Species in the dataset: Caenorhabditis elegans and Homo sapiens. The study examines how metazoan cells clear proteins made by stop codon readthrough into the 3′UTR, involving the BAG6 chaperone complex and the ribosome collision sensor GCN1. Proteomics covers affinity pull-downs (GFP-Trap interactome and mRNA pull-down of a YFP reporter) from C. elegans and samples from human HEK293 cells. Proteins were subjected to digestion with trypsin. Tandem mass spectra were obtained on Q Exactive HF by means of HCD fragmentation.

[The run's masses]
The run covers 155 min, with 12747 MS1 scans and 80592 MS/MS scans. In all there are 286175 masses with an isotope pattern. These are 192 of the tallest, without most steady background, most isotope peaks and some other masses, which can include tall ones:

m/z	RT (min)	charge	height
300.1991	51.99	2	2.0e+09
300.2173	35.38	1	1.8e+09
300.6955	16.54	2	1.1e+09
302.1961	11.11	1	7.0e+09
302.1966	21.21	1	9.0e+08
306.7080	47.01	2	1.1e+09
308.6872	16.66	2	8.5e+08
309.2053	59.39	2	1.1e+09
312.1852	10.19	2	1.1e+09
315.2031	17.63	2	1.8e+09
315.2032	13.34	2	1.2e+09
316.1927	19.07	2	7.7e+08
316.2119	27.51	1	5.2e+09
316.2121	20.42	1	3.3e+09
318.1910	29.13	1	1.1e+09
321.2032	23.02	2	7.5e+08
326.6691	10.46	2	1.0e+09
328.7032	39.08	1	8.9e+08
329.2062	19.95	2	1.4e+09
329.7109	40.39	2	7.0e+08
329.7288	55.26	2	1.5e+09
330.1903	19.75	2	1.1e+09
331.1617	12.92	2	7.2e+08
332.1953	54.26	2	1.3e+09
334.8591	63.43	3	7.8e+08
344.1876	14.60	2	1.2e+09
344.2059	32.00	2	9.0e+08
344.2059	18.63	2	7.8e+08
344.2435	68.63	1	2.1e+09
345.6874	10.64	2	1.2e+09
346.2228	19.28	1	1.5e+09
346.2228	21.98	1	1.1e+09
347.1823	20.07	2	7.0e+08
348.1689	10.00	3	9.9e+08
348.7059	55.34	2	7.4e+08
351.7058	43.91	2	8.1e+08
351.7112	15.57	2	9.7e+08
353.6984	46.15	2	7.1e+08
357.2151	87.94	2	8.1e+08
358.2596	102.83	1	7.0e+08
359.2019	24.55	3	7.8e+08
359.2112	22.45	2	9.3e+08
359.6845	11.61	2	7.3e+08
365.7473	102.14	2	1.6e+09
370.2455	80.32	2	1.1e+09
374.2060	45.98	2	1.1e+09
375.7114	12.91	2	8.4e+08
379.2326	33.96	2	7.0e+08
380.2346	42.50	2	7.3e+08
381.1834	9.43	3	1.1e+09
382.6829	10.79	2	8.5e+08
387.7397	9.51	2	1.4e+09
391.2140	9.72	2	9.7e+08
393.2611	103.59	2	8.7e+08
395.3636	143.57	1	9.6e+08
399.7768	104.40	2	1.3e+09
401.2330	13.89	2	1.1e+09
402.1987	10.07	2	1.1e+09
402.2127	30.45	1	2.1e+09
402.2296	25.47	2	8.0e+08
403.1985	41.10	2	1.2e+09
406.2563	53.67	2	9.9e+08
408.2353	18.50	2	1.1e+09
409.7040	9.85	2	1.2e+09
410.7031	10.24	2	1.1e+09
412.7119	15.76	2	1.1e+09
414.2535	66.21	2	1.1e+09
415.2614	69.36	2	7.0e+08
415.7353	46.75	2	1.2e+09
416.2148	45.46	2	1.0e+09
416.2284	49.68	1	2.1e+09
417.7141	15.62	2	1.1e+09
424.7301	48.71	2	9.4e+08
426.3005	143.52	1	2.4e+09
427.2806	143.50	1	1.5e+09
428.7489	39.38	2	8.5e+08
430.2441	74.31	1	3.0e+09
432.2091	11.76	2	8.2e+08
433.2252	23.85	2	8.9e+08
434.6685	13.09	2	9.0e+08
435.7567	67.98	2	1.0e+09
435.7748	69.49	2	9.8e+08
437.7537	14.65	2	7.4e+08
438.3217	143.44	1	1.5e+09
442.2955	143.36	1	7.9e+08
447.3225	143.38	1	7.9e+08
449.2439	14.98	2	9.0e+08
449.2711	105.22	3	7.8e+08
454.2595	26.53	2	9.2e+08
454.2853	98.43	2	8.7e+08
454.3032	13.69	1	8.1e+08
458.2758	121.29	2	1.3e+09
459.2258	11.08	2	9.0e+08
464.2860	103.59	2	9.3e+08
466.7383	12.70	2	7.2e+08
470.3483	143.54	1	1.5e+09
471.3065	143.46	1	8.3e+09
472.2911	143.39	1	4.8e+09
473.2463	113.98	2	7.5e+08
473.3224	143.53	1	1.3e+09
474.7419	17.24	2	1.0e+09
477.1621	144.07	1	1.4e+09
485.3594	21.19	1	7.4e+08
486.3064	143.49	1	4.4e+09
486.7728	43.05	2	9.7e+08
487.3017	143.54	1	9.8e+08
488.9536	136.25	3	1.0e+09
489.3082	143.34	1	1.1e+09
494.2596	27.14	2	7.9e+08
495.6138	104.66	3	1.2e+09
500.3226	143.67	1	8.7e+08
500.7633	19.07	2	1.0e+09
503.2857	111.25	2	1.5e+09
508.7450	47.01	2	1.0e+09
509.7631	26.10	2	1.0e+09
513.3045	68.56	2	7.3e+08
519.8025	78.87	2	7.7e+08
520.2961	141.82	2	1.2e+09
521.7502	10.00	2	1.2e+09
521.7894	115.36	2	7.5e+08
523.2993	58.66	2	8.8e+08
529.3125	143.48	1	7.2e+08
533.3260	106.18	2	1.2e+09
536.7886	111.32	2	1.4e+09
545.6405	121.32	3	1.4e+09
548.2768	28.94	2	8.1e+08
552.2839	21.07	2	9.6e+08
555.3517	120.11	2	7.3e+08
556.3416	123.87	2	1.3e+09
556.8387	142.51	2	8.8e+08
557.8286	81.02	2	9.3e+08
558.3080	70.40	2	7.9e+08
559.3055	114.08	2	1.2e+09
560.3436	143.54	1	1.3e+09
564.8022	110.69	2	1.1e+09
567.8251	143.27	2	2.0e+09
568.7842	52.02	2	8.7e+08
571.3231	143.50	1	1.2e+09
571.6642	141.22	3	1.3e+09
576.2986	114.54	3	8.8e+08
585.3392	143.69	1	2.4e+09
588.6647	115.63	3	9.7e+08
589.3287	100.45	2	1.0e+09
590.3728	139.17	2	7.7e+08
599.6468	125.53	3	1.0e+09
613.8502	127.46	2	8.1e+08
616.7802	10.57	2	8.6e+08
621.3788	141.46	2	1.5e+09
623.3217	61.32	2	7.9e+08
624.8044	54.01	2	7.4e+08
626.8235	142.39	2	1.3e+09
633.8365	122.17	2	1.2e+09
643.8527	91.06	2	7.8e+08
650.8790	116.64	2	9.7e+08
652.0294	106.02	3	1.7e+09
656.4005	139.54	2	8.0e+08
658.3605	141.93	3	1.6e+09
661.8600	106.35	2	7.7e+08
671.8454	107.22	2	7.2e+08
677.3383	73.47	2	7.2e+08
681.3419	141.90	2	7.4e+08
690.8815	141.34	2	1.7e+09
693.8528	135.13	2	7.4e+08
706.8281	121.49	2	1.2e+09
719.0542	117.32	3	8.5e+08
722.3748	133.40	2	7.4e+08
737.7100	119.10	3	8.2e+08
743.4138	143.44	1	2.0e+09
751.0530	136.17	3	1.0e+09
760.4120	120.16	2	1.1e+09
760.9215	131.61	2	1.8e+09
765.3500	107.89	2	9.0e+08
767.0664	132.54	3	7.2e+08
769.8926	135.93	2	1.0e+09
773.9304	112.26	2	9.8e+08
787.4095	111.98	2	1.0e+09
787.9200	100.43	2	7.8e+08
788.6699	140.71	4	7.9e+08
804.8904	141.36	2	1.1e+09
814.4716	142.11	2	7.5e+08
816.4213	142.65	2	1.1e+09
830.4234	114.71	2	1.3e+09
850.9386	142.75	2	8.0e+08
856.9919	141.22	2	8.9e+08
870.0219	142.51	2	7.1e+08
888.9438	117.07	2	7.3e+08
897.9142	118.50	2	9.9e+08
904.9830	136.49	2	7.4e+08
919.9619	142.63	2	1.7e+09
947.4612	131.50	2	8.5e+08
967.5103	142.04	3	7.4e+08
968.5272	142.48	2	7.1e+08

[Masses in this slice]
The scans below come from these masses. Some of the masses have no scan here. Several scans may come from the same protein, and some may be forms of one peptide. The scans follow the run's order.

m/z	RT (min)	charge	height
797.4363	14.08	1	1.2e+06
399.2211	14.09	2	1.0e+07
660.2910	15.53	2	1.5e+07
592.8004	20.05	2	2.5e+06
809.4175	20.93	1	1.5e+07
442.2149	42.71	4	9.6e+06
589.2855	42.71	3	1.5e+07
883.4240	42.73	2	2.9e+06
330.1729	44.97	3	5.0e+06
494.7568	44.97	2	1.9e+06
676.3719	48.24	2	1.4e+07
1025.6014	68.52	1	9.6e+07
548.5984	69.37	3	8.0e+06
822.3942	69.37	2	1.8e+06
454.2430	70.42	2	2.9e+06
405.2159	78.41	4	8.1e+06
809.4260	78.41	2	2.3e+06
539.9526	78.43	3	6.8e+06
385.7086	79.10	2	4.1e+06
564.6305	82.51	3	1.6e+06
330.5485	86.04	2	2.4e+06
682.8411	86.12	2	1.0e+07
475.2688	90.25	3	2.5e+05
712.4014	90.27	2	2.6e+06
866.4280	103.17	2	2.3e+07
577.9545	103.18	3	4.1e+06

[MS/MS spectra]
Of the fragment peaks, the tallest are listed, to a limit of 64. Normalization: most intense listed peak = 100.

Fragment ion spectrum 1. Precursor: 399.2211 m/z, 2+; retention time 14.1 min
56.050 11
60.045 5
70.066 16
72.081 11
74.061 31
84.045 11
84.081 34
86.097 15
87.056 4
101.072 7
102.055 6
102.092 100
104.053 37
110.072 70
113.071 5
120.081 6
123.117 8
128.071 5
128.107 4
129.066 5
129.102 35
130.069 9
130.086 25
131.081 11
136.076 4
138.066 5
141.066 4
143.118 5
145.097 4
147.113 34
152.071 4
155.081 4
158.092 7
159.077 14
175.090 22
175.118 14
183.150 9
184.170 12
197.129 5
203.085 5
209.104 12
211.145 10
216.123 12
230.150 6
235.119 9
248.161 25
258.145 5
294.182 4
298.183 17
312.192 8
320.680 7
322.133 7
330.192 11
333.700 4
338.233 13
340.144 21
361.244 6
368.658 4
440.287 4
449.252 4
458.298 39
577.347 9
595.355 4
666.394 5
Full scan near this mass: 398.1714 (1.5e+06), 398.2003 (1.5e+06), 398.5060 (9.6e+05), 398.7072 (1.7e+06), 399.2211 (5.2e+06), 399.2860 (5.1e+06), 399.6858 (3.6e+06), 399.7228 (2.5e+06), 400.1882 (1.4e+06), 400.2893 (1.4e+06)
Assignments: {"110.072": "imm H", "458.298": "y4", "104.053": "imm M", "129.102": "y1-H2O", "84.081": "imm K-NH3", "147.113": "y1", "74.061": "imm T", "248.161": "y2", "130.086": "y1-NH3", "175.090": "a2", "340.144": "b3", "298.183": "y5++", "70.066": "imm P", "86.097": "imm L/I", "209.104": "int AH", "211.145": "int PL", "235.119": "int HP", "183.150": "int PL-CO", "577.347": "y5-H2O", "312.192": "int PLT", "322.133": "b3-H2O", "230.150": "y2-H2O", "361.244": "y3", "666.394": "y6", "203.085": "b2", "333.700": "y6++", "440.287": "y4-H2O", "595.355": "y5", "294.182": "int PLT-H2O", "449.252": "int HPLT"}
ID: MAHPLTK
Confidence in the match: secure, 99%
Not ruled out: -
Source protein: Golgi apparatus protein 1 homolog (F14E5.2, Q19459)

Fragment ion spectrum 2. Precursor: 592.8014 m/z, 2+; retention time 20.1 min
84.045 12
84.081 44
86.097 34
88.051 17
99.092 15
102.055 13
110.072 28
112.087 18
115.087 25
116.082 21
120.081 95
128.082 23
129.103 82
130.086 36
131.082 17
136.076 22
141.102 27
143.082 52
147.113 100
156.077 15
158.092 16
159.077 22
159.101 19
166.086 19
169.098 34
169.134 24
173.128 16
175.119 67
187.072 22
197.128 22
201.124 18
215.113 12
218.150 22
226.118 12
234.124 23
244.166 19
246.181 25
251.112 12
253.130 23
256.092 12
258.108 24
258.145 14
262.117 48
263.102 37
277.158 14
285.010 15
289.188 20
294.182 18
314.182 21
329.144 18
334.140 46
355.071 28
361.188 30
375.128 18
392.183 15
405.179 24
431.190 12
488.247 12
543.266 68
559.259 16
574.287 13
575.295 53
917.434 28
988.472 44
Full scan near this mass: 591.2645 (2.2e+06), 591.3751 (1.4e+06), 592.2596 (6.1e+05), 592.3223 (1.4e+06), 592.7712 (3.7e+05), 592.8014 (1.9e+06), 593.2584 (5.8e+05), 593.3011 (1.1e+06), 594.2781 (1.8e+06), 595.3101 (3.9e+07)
Assignments: {"147.113": "y1", "129.103": "y1-H2O", "543.266": "y10++", "988.472": "y9", "84.081": "imm K-NH3", "130.086": "y1-NH3", "917.434": "y8", "246.181": "y2", "169.134": "a2", "197.128": "b2", "102.055": "imm E", "84.045": "imm E-H2O"}
ID: VPAGNENQEVK
Confidence in the match: secure, 99%
Not ruled out: -
Source protein: Uracil-DNA glycosylase (ung-1, Q9U221)

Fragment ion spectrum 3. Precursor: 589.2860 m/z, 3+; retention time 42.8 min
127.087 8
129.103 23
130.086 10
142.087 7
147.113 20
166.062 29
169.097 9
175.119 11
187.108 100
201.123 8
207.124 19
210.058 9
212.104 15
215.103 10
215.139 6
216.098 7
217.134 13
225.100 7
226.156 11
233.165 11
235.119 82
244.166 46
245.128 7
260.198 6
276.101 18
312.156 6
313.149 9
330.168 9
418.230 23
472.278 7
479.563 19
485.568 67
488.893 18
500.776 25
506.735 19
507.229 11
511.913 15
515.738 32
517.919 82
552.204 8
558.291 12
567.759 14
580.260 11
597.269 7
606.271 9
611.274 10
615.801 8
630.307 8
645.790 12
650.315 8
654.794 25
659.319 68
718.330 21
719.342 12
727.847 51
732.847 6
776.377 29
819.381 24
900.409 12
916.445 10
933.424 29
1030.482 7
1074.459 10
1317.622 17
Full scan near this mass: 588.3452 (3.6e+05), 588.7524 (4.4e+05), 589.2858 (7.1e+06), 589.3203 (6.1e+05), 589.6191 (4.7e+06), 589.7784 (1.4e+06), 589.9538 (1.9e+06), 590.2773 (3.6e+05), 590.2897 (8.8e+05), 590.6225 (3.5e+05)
Assignments: {"187.108": "a2", "517.919": "y14+++", "659.319": "y12++", "485.568": "y13+++", "727.847": "y13++", "244.166": "y2", "776.377": "y14++", "500.776": "y9++", "129.103": "y1-H2O", "418.230": "y4", "718.330": "b13++", "147.113": "y1", "1317.622": "y12", "558.291": "y10++", "226.156": "y2-H2O", "130.086": "y1-NH3", "215.103": "b2", "330.168": "int DIT", "615.801": "y11++", "552.204": "int PHSDD", "650.315": "y12-H2O++", "630.307": "y6", "312.156": "b3"}
ID: DVPHSDDITRPDSSPK
Confidence in the match: secure, 99%
Not ruled out: -
Source protein: MARVEL domain-containing protein (CELE_K09G1.1, Q9XVL1)

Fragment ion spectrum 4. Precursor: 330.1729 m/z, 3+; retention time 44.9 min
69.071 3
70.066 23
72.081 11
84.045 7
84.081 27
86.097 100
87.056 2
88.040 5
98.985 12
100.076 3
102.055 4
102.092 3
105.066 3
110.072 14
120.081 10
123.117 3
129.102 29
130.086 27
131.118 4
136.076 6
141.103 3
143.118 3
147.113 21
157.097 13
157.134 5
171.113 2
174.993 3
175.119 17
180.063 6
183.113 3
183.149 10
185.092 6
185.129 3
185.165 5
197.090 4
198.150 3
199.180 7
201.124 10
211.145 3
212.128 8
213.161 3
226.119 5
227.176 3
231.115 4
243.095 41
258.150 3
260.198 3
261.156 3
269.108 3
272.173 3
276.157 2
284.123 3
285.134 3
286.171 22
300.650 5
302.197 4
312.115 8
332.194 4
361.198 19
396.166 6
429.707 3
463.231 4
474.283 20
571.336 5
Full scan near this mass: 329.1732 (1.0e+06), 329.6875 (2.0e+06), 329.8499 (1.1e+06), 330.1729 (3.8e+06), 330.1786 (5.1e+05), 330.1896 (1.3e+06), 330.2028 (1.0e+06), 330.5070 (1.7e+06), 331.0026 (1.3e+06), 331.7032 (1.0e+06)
Assignments: {"86.097": "imm L/I", "129.102": "y1-H2O", "130.086": "y1-NH3", "84.081": "imm K-NH3", "147.113": "y1", "110.072": "imm H", "120.081": "imm F", "84.045": "imm Q-NH3", "300.650": "y5++", "463.231": "y4", "332.194": "y3", "261.156": "y2", "429.707": "y7-NH3++", "87.056": "imm N"}
ID: LQFHMANK
Confidence in the match: probable, 95%
Not ruled out: -
Source protein: MARVEL domain-containing protein (CELE_K09G1.1, Q9XVL1)

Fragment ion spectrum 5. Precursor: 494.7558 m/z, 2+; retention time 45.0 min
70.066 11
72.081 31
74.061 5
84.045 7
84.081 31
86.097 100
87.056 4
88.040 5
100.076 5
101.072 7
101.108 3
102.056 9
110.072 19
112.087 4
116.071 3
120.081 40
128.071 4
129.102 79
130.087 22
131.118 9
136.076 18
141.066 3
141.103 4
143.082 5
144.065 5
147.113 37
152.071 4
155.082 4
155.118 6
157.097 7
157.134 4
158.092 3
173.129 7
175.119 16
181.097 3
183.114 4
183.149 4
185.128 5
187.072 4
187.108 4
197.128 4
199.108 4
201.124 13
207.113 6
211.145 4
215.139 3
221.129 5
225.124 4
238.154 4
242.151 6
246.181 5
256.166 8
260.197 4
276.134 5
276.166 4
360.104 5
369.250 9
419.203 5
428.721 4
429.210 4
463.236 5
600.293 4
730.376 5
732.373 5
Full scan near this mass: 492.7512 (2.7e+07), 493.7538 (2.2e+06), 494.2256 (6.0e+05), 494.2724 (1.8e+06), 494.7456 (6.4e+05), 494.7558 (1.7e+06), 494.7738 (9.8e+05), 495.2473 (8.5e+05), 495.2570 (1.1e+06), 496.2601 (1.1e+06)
Assignments: {"86.097": "imm L/I", "129.102": "y1-H2O", "120.081": "imm F", "147.113": "y1", "84.081": "imm K-NH3", "130.087": "y1-NH3", "110.072": "imm H", "84.045": "imm Q-NH3", "101.072": "imm Q", "242.151": "b2", "463.236": "y4", "87.056": "imm N", "225.124": "b2-NH3", "600.293": "y5", "101.108": "imm K"}
ID: LQFHMANK
Confidence in the match: probable, 95%
Not ruled out: -
Source protein: MARVEL domain-containing protein (CELE_K09G1.1, Q9XVL1)

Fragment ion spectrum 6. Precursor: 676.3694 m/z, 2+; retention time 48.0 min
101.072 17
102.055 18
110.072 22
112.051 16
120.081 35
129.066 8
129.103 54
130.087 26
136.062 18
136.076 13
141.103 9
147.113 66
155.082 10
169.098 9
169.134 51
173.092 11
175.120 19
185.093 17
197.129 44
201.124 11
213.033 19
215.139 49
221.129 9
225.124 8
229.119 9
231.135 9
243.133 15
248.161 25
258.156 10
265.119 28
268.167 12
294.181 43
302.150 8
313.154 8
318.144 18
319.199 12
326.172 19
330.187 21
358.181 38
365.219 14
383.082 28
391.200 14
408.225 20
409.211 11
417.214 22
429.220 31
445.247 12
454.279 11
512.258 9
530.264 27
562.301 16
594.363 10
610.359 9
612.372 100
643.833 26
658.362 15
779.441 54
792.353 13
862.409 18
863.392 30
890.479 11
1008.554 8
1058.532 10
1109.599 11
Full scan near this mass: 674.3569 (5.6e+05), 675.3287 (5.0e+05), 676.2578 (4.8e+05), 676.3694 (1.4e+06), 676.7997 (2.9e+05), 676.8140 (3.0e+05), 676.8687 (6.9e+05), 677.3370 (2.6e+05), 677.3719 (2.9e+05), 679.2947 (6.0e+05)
Assignments: {"147.113": "y1", "129.103": "y1-H2O", "779.441": "y7", "215.139": "a2", "130.087": "y1-NH3", "110.072": "imm H", "326.172": "b3-H2O", "102.055": "a1", "101.072": "imm Q", "243.133": "b2", "445.247": "y8-H2O++", "890.479": "y8-NH3", "454.279": "y4", "1109.599": "y10", "1008.554": "y9", "225.124": "b2-H2O"}
ID: EITTQPVEHGLK
Confidence in the match: probable, 90%
Not ruled out: -
Source protein: Argonaute protein wago-4 (wago-4, O62275)

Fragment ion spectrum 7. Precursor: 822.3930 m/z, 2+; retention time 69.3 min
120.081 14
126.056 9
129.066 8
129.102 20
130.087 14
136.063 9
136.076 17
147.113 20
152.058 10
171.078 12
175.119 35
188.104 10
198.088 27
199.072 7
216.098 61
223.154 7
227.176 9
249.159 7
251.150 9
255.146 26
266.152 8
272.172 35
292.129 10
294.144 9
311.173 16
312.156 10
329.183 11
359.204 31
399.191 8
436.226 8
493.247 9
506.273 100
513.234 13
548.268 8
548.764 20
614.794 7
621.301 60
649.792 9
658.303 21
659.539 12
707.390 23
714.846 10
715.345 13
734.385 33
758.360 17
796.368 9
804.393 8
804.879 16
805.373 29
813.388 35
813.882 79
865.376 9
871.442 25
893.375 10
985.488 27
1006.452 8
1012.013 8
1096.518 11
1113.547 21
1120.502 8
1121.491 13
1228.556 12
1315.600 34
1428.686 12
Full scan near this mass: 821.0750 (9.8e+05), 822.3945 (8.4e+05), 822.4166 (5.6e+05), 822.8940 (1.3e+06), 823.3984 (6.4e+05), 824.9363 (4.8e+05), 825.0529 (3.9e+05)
Assignments: {"506.273": "y4", "813.882": "precursor-NH3++", "216.098": "b2", "621.301": "y5", "175.119": "y1", "272.172": "y2", "813.388": "precursor-H2O++", "1315.600": "y11", "734.385": "y6", "359.204": "y3", "198.088": "b2-H2O", "985.488": "y8", "255.146": "y2-NH3", "871.442": "y7", "1113.547": "y9", "658.303": "y11++", "548.764": "y9-NH3++", "758.360": "y13++", "311.173": "b3-H2O", "120.081": "imm F", "513.234": "b5-H2O", "1121.491": "b10-NH3", "715.345": "y12++ iso1", "1428.686": "y12", "329.183": "b3", "1096.518": "y9-NH3", "188.104": "a2", "893.375": "b8-NH3", "714.846": "y12++", "312.156": "b3-NH3", "649.792": "y11-NH3++", "251.150": "int HI", "493.247": "y8++", "1006.452": "b9-NH3", "399.191": "b4-NH3", "548.268": "y9-H2O++", "1120.502": "b10-H2O", "436.226": "y7++", "199.072": "b2-NH3", "614.794": "y10++", "223.154": "int HI-CO"}
ID: QSISDQNHIDFSPR
Confidence in the match: secure, 99%
Not ruled out: -
Source protein: Golgi apparatus protein 1 homolog (F14E5.2, Q19459)

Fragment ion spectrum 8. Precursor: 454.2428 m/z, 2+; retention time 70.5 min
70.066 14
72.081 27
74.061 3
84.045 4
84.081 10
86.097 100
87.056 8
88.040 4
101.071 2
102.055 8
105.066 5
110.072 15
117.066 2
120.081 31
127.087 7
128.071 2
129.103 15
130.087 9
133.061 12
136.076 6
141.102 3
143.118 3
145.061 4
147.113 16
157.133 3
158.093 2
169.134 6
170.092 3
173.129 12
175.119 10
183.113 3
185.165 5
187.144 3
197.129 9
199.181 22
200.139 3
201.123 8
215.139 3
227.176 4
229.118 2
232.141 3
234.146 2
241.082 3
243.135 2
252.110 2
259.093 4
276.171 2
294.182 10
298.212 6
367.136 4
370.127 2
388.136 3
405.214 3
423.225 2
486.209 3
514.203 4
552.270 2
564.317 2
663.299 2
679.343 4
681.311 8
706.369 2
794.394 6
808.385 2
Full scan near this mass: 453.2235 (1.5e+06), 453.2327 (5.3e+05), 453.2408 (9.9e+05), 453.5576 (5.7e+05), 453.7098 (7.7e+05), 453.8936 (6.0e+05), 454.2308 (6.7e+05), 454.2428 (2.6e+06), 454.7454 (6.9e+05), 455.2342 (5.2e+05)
Assignments: {"86.097": "imm L/I", "120.081": "imm F", "199.181": "a2", "147.113": "y1", "129.103": "y1-H2O", "84.081": "imm K-NH3", "294.182": "y2", "130.087": "y1-NH3", "102.055": "imm E", "681.311": "y5", "794.394": "y6", "259.093": "int EE", "84.045": "imm E-H2O", "227.176": "b2", "215.139": "int LE-CO", "388.136": "int EEE", "405.214": "y3-H2O", "241.082": "int EE-H2O", "663.299": "y5-H2O", "243.135": "int LE", "423.225": "y3", "552.270": "y4", "370.127": "int EEE-H2O", "276.171": "y2-H2O"}
ID: LLEEEFK
Confidence in the match: secure, 99%
Not ruled out: -
Source protein: Uracil-DNA glycosylase (ung-1, Q9U221)

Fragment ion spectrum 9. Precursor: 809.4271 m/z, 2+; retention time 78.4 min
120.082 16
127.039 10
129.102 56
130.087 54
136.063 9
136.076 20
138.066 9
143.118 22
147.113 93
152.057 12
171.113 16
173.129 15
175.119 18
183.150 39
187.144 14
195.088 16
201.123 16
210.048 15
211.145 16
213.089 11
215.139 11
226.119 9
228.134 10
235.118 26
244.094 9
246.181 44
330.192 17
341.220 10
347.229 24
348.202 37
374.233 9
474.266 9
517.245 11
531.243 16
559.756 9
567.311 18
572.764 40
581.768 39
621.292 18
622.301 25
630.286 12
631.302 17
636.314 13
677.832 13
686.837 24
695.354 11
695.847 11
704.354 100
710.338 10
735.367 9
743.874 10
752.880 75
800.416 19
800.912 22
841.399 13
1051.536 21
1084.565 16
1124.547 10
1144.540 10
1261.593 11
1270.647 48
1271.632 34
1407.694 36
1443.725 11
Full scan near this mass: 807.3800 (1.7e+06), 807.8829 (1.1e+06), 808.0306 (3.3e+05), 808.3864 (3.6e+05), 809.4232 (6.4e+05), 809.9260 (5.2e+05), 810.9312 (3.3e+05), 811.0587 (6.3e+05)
Assignments: {"704.354": "y12++", "147.113": "y1", "752.880": "y13++", "129.102": "y1-H2O", "130.087": "y1-NH3", "1270.647": "y11", "246.181": "y2", "183.150": "a2", "348.202": "b3", "1407.694": "y12", "1271.632": "b11", "235.118": "int PH", "347.229": "y3", "686.837": "b12++", "800.912": "precursor-NH3++", "1051.536": "b9", "136.076": "imm Y", "800.416": "precursor-H2O++", "567.311": "y5", "330.192": "b3-H2O", "1084.565": "y9", "211.145": "b2", "195.088": "int HG", "201.123": "int TV", "120.082": "imm F", "173.129": "int TV-CO", "636.314": "b11++", "677.832": "b12-H2O++", "695.354": "y12-H2O++", "695.847": "y12-NH3++", "743.874": "y13-H2O++"}
ID: LPHGEVRFDGYTVK
Confidence in the match: secure, 99%
Not ruled out: -
Source protein: Vitellogenin-4 (vit-4, P18947) (or a close relative)

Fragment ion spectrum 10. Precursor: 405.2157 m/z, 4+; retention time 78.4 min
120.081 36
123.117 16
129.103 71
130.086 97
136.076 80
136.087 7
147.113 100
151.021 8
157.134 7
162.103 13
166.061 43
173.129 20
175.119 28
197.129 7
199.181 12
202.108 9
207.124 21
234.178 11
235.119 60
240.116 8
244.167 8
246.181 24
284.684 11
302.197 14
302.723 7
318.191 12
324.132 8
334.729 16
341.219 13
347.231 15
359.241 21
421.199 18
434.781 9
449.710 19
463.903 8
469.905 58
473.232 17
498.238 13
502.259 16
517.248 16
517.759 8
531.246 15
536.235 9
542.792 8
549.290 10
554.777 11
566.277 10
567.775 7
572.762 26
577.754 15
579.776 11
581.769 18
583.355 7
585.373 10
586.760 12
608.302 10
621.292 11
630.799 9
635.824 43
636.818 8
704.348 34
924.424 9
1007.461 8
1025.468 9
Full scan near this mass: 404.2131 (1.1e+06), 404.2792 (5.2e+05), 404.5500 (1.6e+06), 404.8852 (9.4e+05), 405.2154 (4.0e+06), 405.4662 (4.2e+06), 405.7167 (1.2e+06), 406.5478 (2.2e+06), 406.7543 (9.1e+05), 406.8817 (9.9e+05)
Same neutral mass as scan 9, at another charge and at about the same time. Shared peaks include scan 9's y1, y2, y3 and y12++.
Assignments: {"147.113": "y1", "130.086": "y1-NH3", "136.076": "imm Y", "129.103": "y1-H2O", "235.119": "int PH", "469.905": "y12+++", "635.824": "y11++", "120.081": "imm F", "704.348": "y12++", "246.181": "y2", "207.124": "int PH-CO", "502.259": "y13+++", "347.231": "y3", "554.777": "b10++", "542.792": "y9++", "324.132": "int HGE", "517.759": "b9-NH3++"}
ID: LPHGEVRFDGYTVK
Confidence in the match: secure, 99%
Not ruled out: -
Source protein: Vitellogenin-4 (vit-4, P18947) (or a close relative)

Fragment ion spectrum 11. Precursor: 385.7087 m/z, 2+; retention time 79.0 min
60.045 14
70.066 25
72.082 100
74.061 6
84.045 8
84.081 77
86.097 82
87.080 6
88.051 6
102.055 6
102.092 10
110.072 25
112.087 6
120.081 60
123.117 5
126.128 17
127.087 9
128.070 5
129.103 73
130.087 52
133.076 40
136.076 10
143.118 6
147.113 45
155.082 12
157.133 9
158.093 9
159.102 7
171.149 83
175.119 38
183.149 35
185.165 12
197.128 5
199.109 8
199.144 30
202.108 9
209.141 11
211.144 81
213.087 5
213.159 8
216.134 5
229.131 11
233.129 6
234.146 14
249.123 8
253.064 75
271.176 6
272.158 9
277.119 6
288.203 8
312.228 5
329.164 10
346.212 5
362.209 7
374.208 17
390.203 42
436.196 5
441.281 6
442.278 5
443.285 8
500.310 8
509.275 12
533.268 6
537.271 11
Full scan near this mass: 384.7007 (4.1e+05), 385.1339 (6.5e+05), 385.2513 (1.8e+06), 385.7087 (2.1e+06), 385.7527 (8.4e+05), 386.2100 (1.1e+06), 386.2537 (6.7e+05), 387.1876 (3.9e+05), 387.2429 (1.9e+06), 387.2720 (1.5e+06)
Assignments: {"84.081": "imm K-NH3", "129.103": "y1-H2O", "120.081": "imm F", "130.087": "y1-NH3", "147.113": "y1", "390.203": "b4", "234.146": "y2", "60.045": "imm S", "509.275": "a5", "537.271": "b5", "199.109": "b2-NH3", "216.134": "b2"}
ID: KSSSFSK
Confidence in the match: outside chance, 35%
Not ruled out: -
Source protein: Ankyrin repeat domain-containing protein SOWAHA (SOWAHA, Q2M3V2, Homo sapiens), if the peptide is right

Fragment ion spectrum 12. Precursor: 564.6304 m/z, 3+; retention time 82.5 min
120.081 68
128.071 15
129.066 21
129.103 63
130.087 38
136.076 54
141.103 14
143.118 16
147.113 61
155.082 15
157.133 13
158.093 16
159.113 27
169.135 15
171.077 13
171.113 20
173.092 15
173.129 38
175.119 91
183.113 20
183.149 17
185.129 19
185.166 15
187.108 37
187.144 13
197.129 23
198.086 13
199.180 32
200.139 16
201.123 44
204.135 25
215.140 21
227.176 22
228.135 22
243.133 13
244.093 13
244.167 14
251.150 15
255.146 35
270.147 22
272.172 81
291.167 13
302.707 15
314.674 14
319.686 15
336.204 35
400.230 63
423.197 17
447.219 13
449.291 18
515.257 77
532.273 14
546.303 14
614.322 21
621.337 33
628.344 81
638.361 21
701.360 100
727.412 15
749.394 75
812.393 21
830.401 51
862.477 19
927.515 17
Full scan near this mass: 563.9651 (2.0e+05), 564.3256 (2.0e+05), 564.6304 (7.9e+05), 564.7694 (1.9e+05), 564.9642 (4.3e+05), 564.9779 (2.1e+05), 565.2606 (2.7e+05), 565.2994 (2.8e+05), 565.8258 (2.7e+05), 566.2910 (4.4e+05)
Assignments: {"701.360": "y6", "175.119": "y1", "272.172": "y2", "515.257": "y4", "749.394": "b7", "400.230": "y3", "830.401": "y7", "255.146": "y2-NH3", "336.204": "b3", "621.337": "b6", "614.322": "y5", "812.393": "y7-H2O", "862.477": "b8", "449.291": "b4", "423.197": "int HLGD", "158.093": "y1-NH3"}
ID: VVHLGDQLESVDQPR
Confidence in the match: secure, 99%
Not ruled out: -
Source protein: Exocyst complex component 5 (sec-10, Q18406)

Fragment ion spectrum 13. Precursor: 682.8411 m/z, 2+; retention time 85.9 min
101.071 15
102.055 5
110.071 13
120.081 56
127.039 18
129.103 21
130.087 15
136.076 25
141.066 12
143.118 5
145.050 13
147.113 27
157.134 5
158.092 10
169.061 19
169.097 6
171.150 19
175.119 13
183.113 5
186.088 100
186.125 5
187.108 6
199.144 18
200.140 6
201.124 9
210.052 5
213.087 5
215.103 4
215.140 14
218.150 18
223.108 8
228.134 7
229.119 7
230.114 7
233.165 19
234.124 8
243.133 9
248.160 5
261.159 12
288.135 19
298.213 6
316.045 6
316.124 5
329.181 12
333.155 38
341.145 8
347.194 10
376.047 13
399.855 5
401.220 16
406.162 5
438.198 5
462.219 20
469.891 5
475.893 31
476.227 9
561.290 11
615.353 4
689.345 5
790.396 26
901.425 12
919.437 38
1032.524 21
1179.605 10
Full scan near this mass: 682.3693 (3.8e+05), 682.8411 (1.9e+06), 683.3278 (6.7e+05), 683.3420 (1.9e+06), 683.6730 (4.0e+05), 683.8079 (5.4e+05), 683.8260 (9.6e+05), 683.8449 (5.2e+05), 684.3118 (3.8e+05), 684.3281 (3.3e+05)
Assignments: {"186.088": "b2", "120.081": "imm F", "919.437": "y8", "333.155": "b3", "147.113": "y1", "790.396": "y7", "129.103": "y1-H2O", "1032.524": "y9", "462.219": "y4", "233.165": "int FL-CO", "169.061": "b2-NH3", "218.150": "y2", "130.087": "y1-NH3", "101.071": "imm Q", "215.140": "int LE-CO", "261.159": "int FL", "901.425": "y8-H2O", "329.181": "y3-H2O", "561.290": "y5", "347.194": "y3", "158.092": "a2", "1179.605": "y10", "201.124": "y2-NH3", "243.133": "int LE", "228.134": "int QV", "230.114": "int TQ", "187.108": "int VD-CO", "200.140": "y2-H2O", "689.345": "y6", "102.055": "imm E", "316.124": "b3-NH3", "215.103": "int VD"}
ID: ANFLETQVDEAK
Confidence in the match: secure, 99%
Not ruled out: -
Source protein: Tropomyosin isoforms c/e (lev-11, Q27249)

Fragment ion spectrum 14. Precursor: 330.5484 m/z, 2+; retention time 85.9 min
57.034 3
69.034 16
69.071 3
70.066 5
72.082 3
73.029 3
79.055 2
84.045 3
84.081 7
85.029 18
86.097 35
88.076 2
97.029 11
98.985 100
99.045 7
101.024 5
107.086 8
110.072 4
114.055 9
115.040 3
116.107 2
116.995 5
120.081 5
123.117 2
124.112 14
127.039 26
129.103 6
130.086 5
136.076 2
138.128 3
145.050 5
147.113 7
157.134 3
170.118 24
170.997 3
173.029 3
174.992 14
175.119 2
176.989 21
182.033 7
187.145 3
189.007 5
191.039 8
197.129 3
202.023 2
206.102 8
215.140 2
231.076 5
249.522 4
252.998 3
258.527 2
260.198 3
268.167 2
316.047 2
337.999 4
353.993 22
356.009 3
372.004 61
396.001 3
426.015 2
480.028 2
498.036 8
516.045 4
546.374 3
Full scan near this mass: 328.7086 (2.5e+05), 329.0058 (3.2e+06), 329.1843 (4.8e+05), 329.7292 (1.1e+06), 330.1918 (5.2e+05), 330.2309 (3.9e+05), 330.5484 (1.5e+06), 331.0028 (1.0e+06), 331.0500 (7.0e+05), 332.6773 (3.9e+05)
Assignments: none made
ID: unidentified

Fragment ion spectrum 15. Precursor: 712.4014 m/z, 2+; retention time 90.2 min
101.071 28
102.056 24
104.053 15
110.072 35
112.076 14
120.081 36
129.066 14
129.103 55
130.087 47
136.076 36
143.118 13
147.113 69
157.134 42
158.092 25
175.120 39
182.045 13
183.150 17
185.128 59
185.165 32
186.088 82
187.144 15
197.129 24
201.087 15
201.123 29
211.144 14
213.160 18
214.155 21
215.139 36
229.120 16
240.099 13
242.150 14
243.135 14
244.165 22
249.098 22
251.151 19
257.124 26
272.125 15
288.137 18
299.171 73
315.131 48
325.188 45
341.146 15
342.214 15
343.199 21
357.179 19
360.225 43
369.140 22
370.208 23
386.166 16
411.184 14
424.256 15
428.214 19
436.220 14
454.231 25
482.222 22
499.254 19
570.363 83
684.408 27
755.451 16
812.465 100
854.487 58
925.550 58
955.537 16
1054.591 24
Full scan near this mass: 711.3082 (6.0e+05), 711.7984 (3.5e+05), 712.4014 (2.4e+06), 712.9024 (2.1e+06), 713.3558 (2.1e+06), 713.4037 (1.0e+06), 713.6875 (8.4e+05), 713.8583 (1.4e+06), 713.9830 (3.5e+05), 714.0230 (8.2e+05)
Assignments: {"812.465": "y8", "570.363": "y5", "299.171": "b3", "147.113": "y1", "185.128": "b2", "925.550": "y9", "129.103": "y1-H2O", "315.131": "int NAE", "130.087": "y1-NH3", "325.188": "int NPI", "360.225": "y3", "157.134": "a2", "684.408": "y6", "257.124": "int ANA", "102.056": "imm E", "1054.591": "y10", "370.208": "b4", "482.222": "b5-NH3", "343.199": "y3-NH3", "499.254": "b5", "428.214": "int NAEI", "386.166": "int ANAE", "755.451": "y7", "424.256": "int PINV", "342.214": "y3-H2O", "242.150": "int IGA"}
ID: LANAEIGANPINVK
Confidence in the match: secure, 99%
Not ruled out: -
Source protein: Argonaute protein wago-4 (wago-4, O62275)

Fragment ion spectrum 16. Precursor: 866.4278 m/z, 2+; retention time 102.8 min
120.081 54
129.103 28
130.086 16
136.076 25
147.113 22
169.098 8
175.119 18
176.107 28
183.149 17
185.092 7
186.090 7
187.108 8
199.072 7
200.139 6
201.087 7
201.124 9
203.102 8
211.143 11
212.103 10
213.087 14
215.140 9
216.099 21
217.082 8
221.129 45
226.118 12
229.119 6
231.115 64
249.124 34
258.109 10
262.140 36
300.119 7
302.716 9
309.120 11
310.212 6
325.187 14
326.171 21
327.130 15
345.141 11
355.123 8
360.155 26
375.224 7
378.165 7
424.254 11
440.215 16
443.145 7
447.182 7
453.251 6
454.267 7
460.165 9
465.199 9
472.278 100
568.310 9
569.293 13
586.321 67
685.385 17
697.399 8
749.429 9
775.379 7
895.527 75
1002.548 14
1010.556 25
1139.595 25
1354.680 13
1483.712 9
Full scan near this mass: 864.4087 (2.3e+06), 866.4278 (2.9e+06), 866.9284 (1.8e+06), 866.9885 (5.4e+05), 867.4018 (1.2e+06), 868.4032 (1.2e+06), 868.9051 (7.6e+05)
Assignments: {"472.278": "y4", "895.527": "y8", "586.321": "y5", "231.115": "b2-H2O", "120.081": "imm F", "221.129": "a2", "262.140": "y2", "249.124": "b2", "129.103": "y1-H2O", "360.155": "b3-H2O", "1139.595": "y10", "1010.556": "y9", "147.113": "y1", "326.171": "int DPL", "216.099": "int SQ", "685.385": "y6", "183.149": "int PL-CO", "440.215": "int NPID", "130.086": "y1-NH3", "327.130": "int ESQ-H2O", "325.187": "int NPI", "213.087": "int DP", "569.293": "y5-NH3", "1354.680": "y12", "211.143": "int PL", "424.254": "int PLVN", "345.141": "int ESQ", "212.103": "int NP", "258.109": "int QE", "568.310": "y5-H2O", "201.124": "int ID-CO", "460.165": "int SQED", "1483.712": "y13", "465.199": "b4", "217.082": "int ES", "375.224": "y3", "185.092": "int DP-CO", "454.267": "y4-H2O", "378.165": "b3", "199.072": "int ES-H2O", "447.182": "b4-H2O", "310.212": "int PLV", "229.119": "int ID"}
ID: FTESQEDPLVNPIDK
Confidence in the match: secure, 99%
Not ruled out: -
Source protein: G protein gamma domain-containing protein (gpc-2, G5ECT6)

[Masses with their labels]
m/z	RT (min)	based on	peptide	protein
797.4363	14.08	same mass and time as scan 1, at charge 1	MAHPLTK	F14E5.2
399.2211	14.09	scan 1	MAHPLTK	F14E5.2
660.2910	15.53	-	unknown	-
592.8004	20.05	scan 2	VPAGNENQEVK	ung-1
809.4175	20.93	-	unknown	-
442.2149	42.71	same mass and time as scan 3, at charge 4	DVPHSDDITRPDSSPK	MARVEL domain-containing protein (Q9XVL1)
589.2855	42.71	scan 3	DVPHSDDITRPDSSPK	MARVEL domain-containing protein (Q9XVL1)
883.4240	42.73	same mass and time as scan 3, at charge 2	DVPHSDDITRPDSSPK	MARVEL domain-containing protein (Q9XVL1)
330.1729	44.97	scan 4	LQFHMANK	MARVEL domain-containing protein (Q9XVL1)
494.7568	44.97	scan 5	LQFHMANK	MARVEL domain-containing protein (Q9XVL1)
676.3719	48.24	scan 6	EITTQPVEHGLK	wago-4
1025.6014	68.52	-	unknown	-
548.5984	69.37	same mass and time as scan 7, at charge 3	QSISDQNHIDFSPR	F14E5.2
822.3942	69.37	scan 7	QSISDQNHIDFSPR	F14E5.2
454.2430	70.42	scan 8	LLEEEFK	ung-1
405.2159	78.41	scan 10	LPHGEVRFDGYTVK	vit-4 (or a close relative)
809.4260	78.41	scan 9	LPHGEVRFDGYTVK	vit-4 (or a close relative)
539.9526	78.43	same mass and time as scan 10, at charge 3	LPHGEVRFDGYTVK	vit-4 (or a close relative)
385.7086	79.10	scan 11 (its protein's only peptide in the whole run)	KSSSFSK (only a guess)	SOWAHA, if the peptide is right (rests on one peptide)
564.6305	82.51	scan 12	VVHLGDQLESVDQPR	sec-10
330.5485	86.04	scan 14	unknown	-
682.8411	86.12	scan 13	ANFLETQVDEAK	lev-11
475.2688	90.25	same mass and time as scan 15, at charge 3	LANAEIGANPINVK	wago-4
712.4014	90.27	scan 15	LANAEIGANPINVK	wago-4
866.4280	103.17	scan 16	FTESQEDPLVNPIDK	gpc-2
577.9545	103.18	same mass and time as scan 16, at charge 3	FTESQEDPLVNPIDK	gpc-2

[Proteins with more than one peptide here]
- Scans 1 and 7: 2 peptides of Golgi apparatus protein 1 homolog (F14E5.2, Q19459). These scans cover residues 298-304 and 936-949 of its 1149 residues.
- Scans 2 and 8: 2 peptides of Uracil-DNA glycosylase (ung-1, Q9U221). These scans cover residues 33-43 and 69-75 of its 282 residues.
- Scans 3, 4 and 5: 2 peptides of MARVEL domain-containing protein (CELE_K09G1.1, Q9XVL1). These scans cover residues 17-32 and 38-45 of its 211 residues.
- Scans 6 and 15: 2 peptides of Argonaute protein wago-4 (wago-4, O62275). These scans cover residues 325-336 and 500-513 of its 965 residues.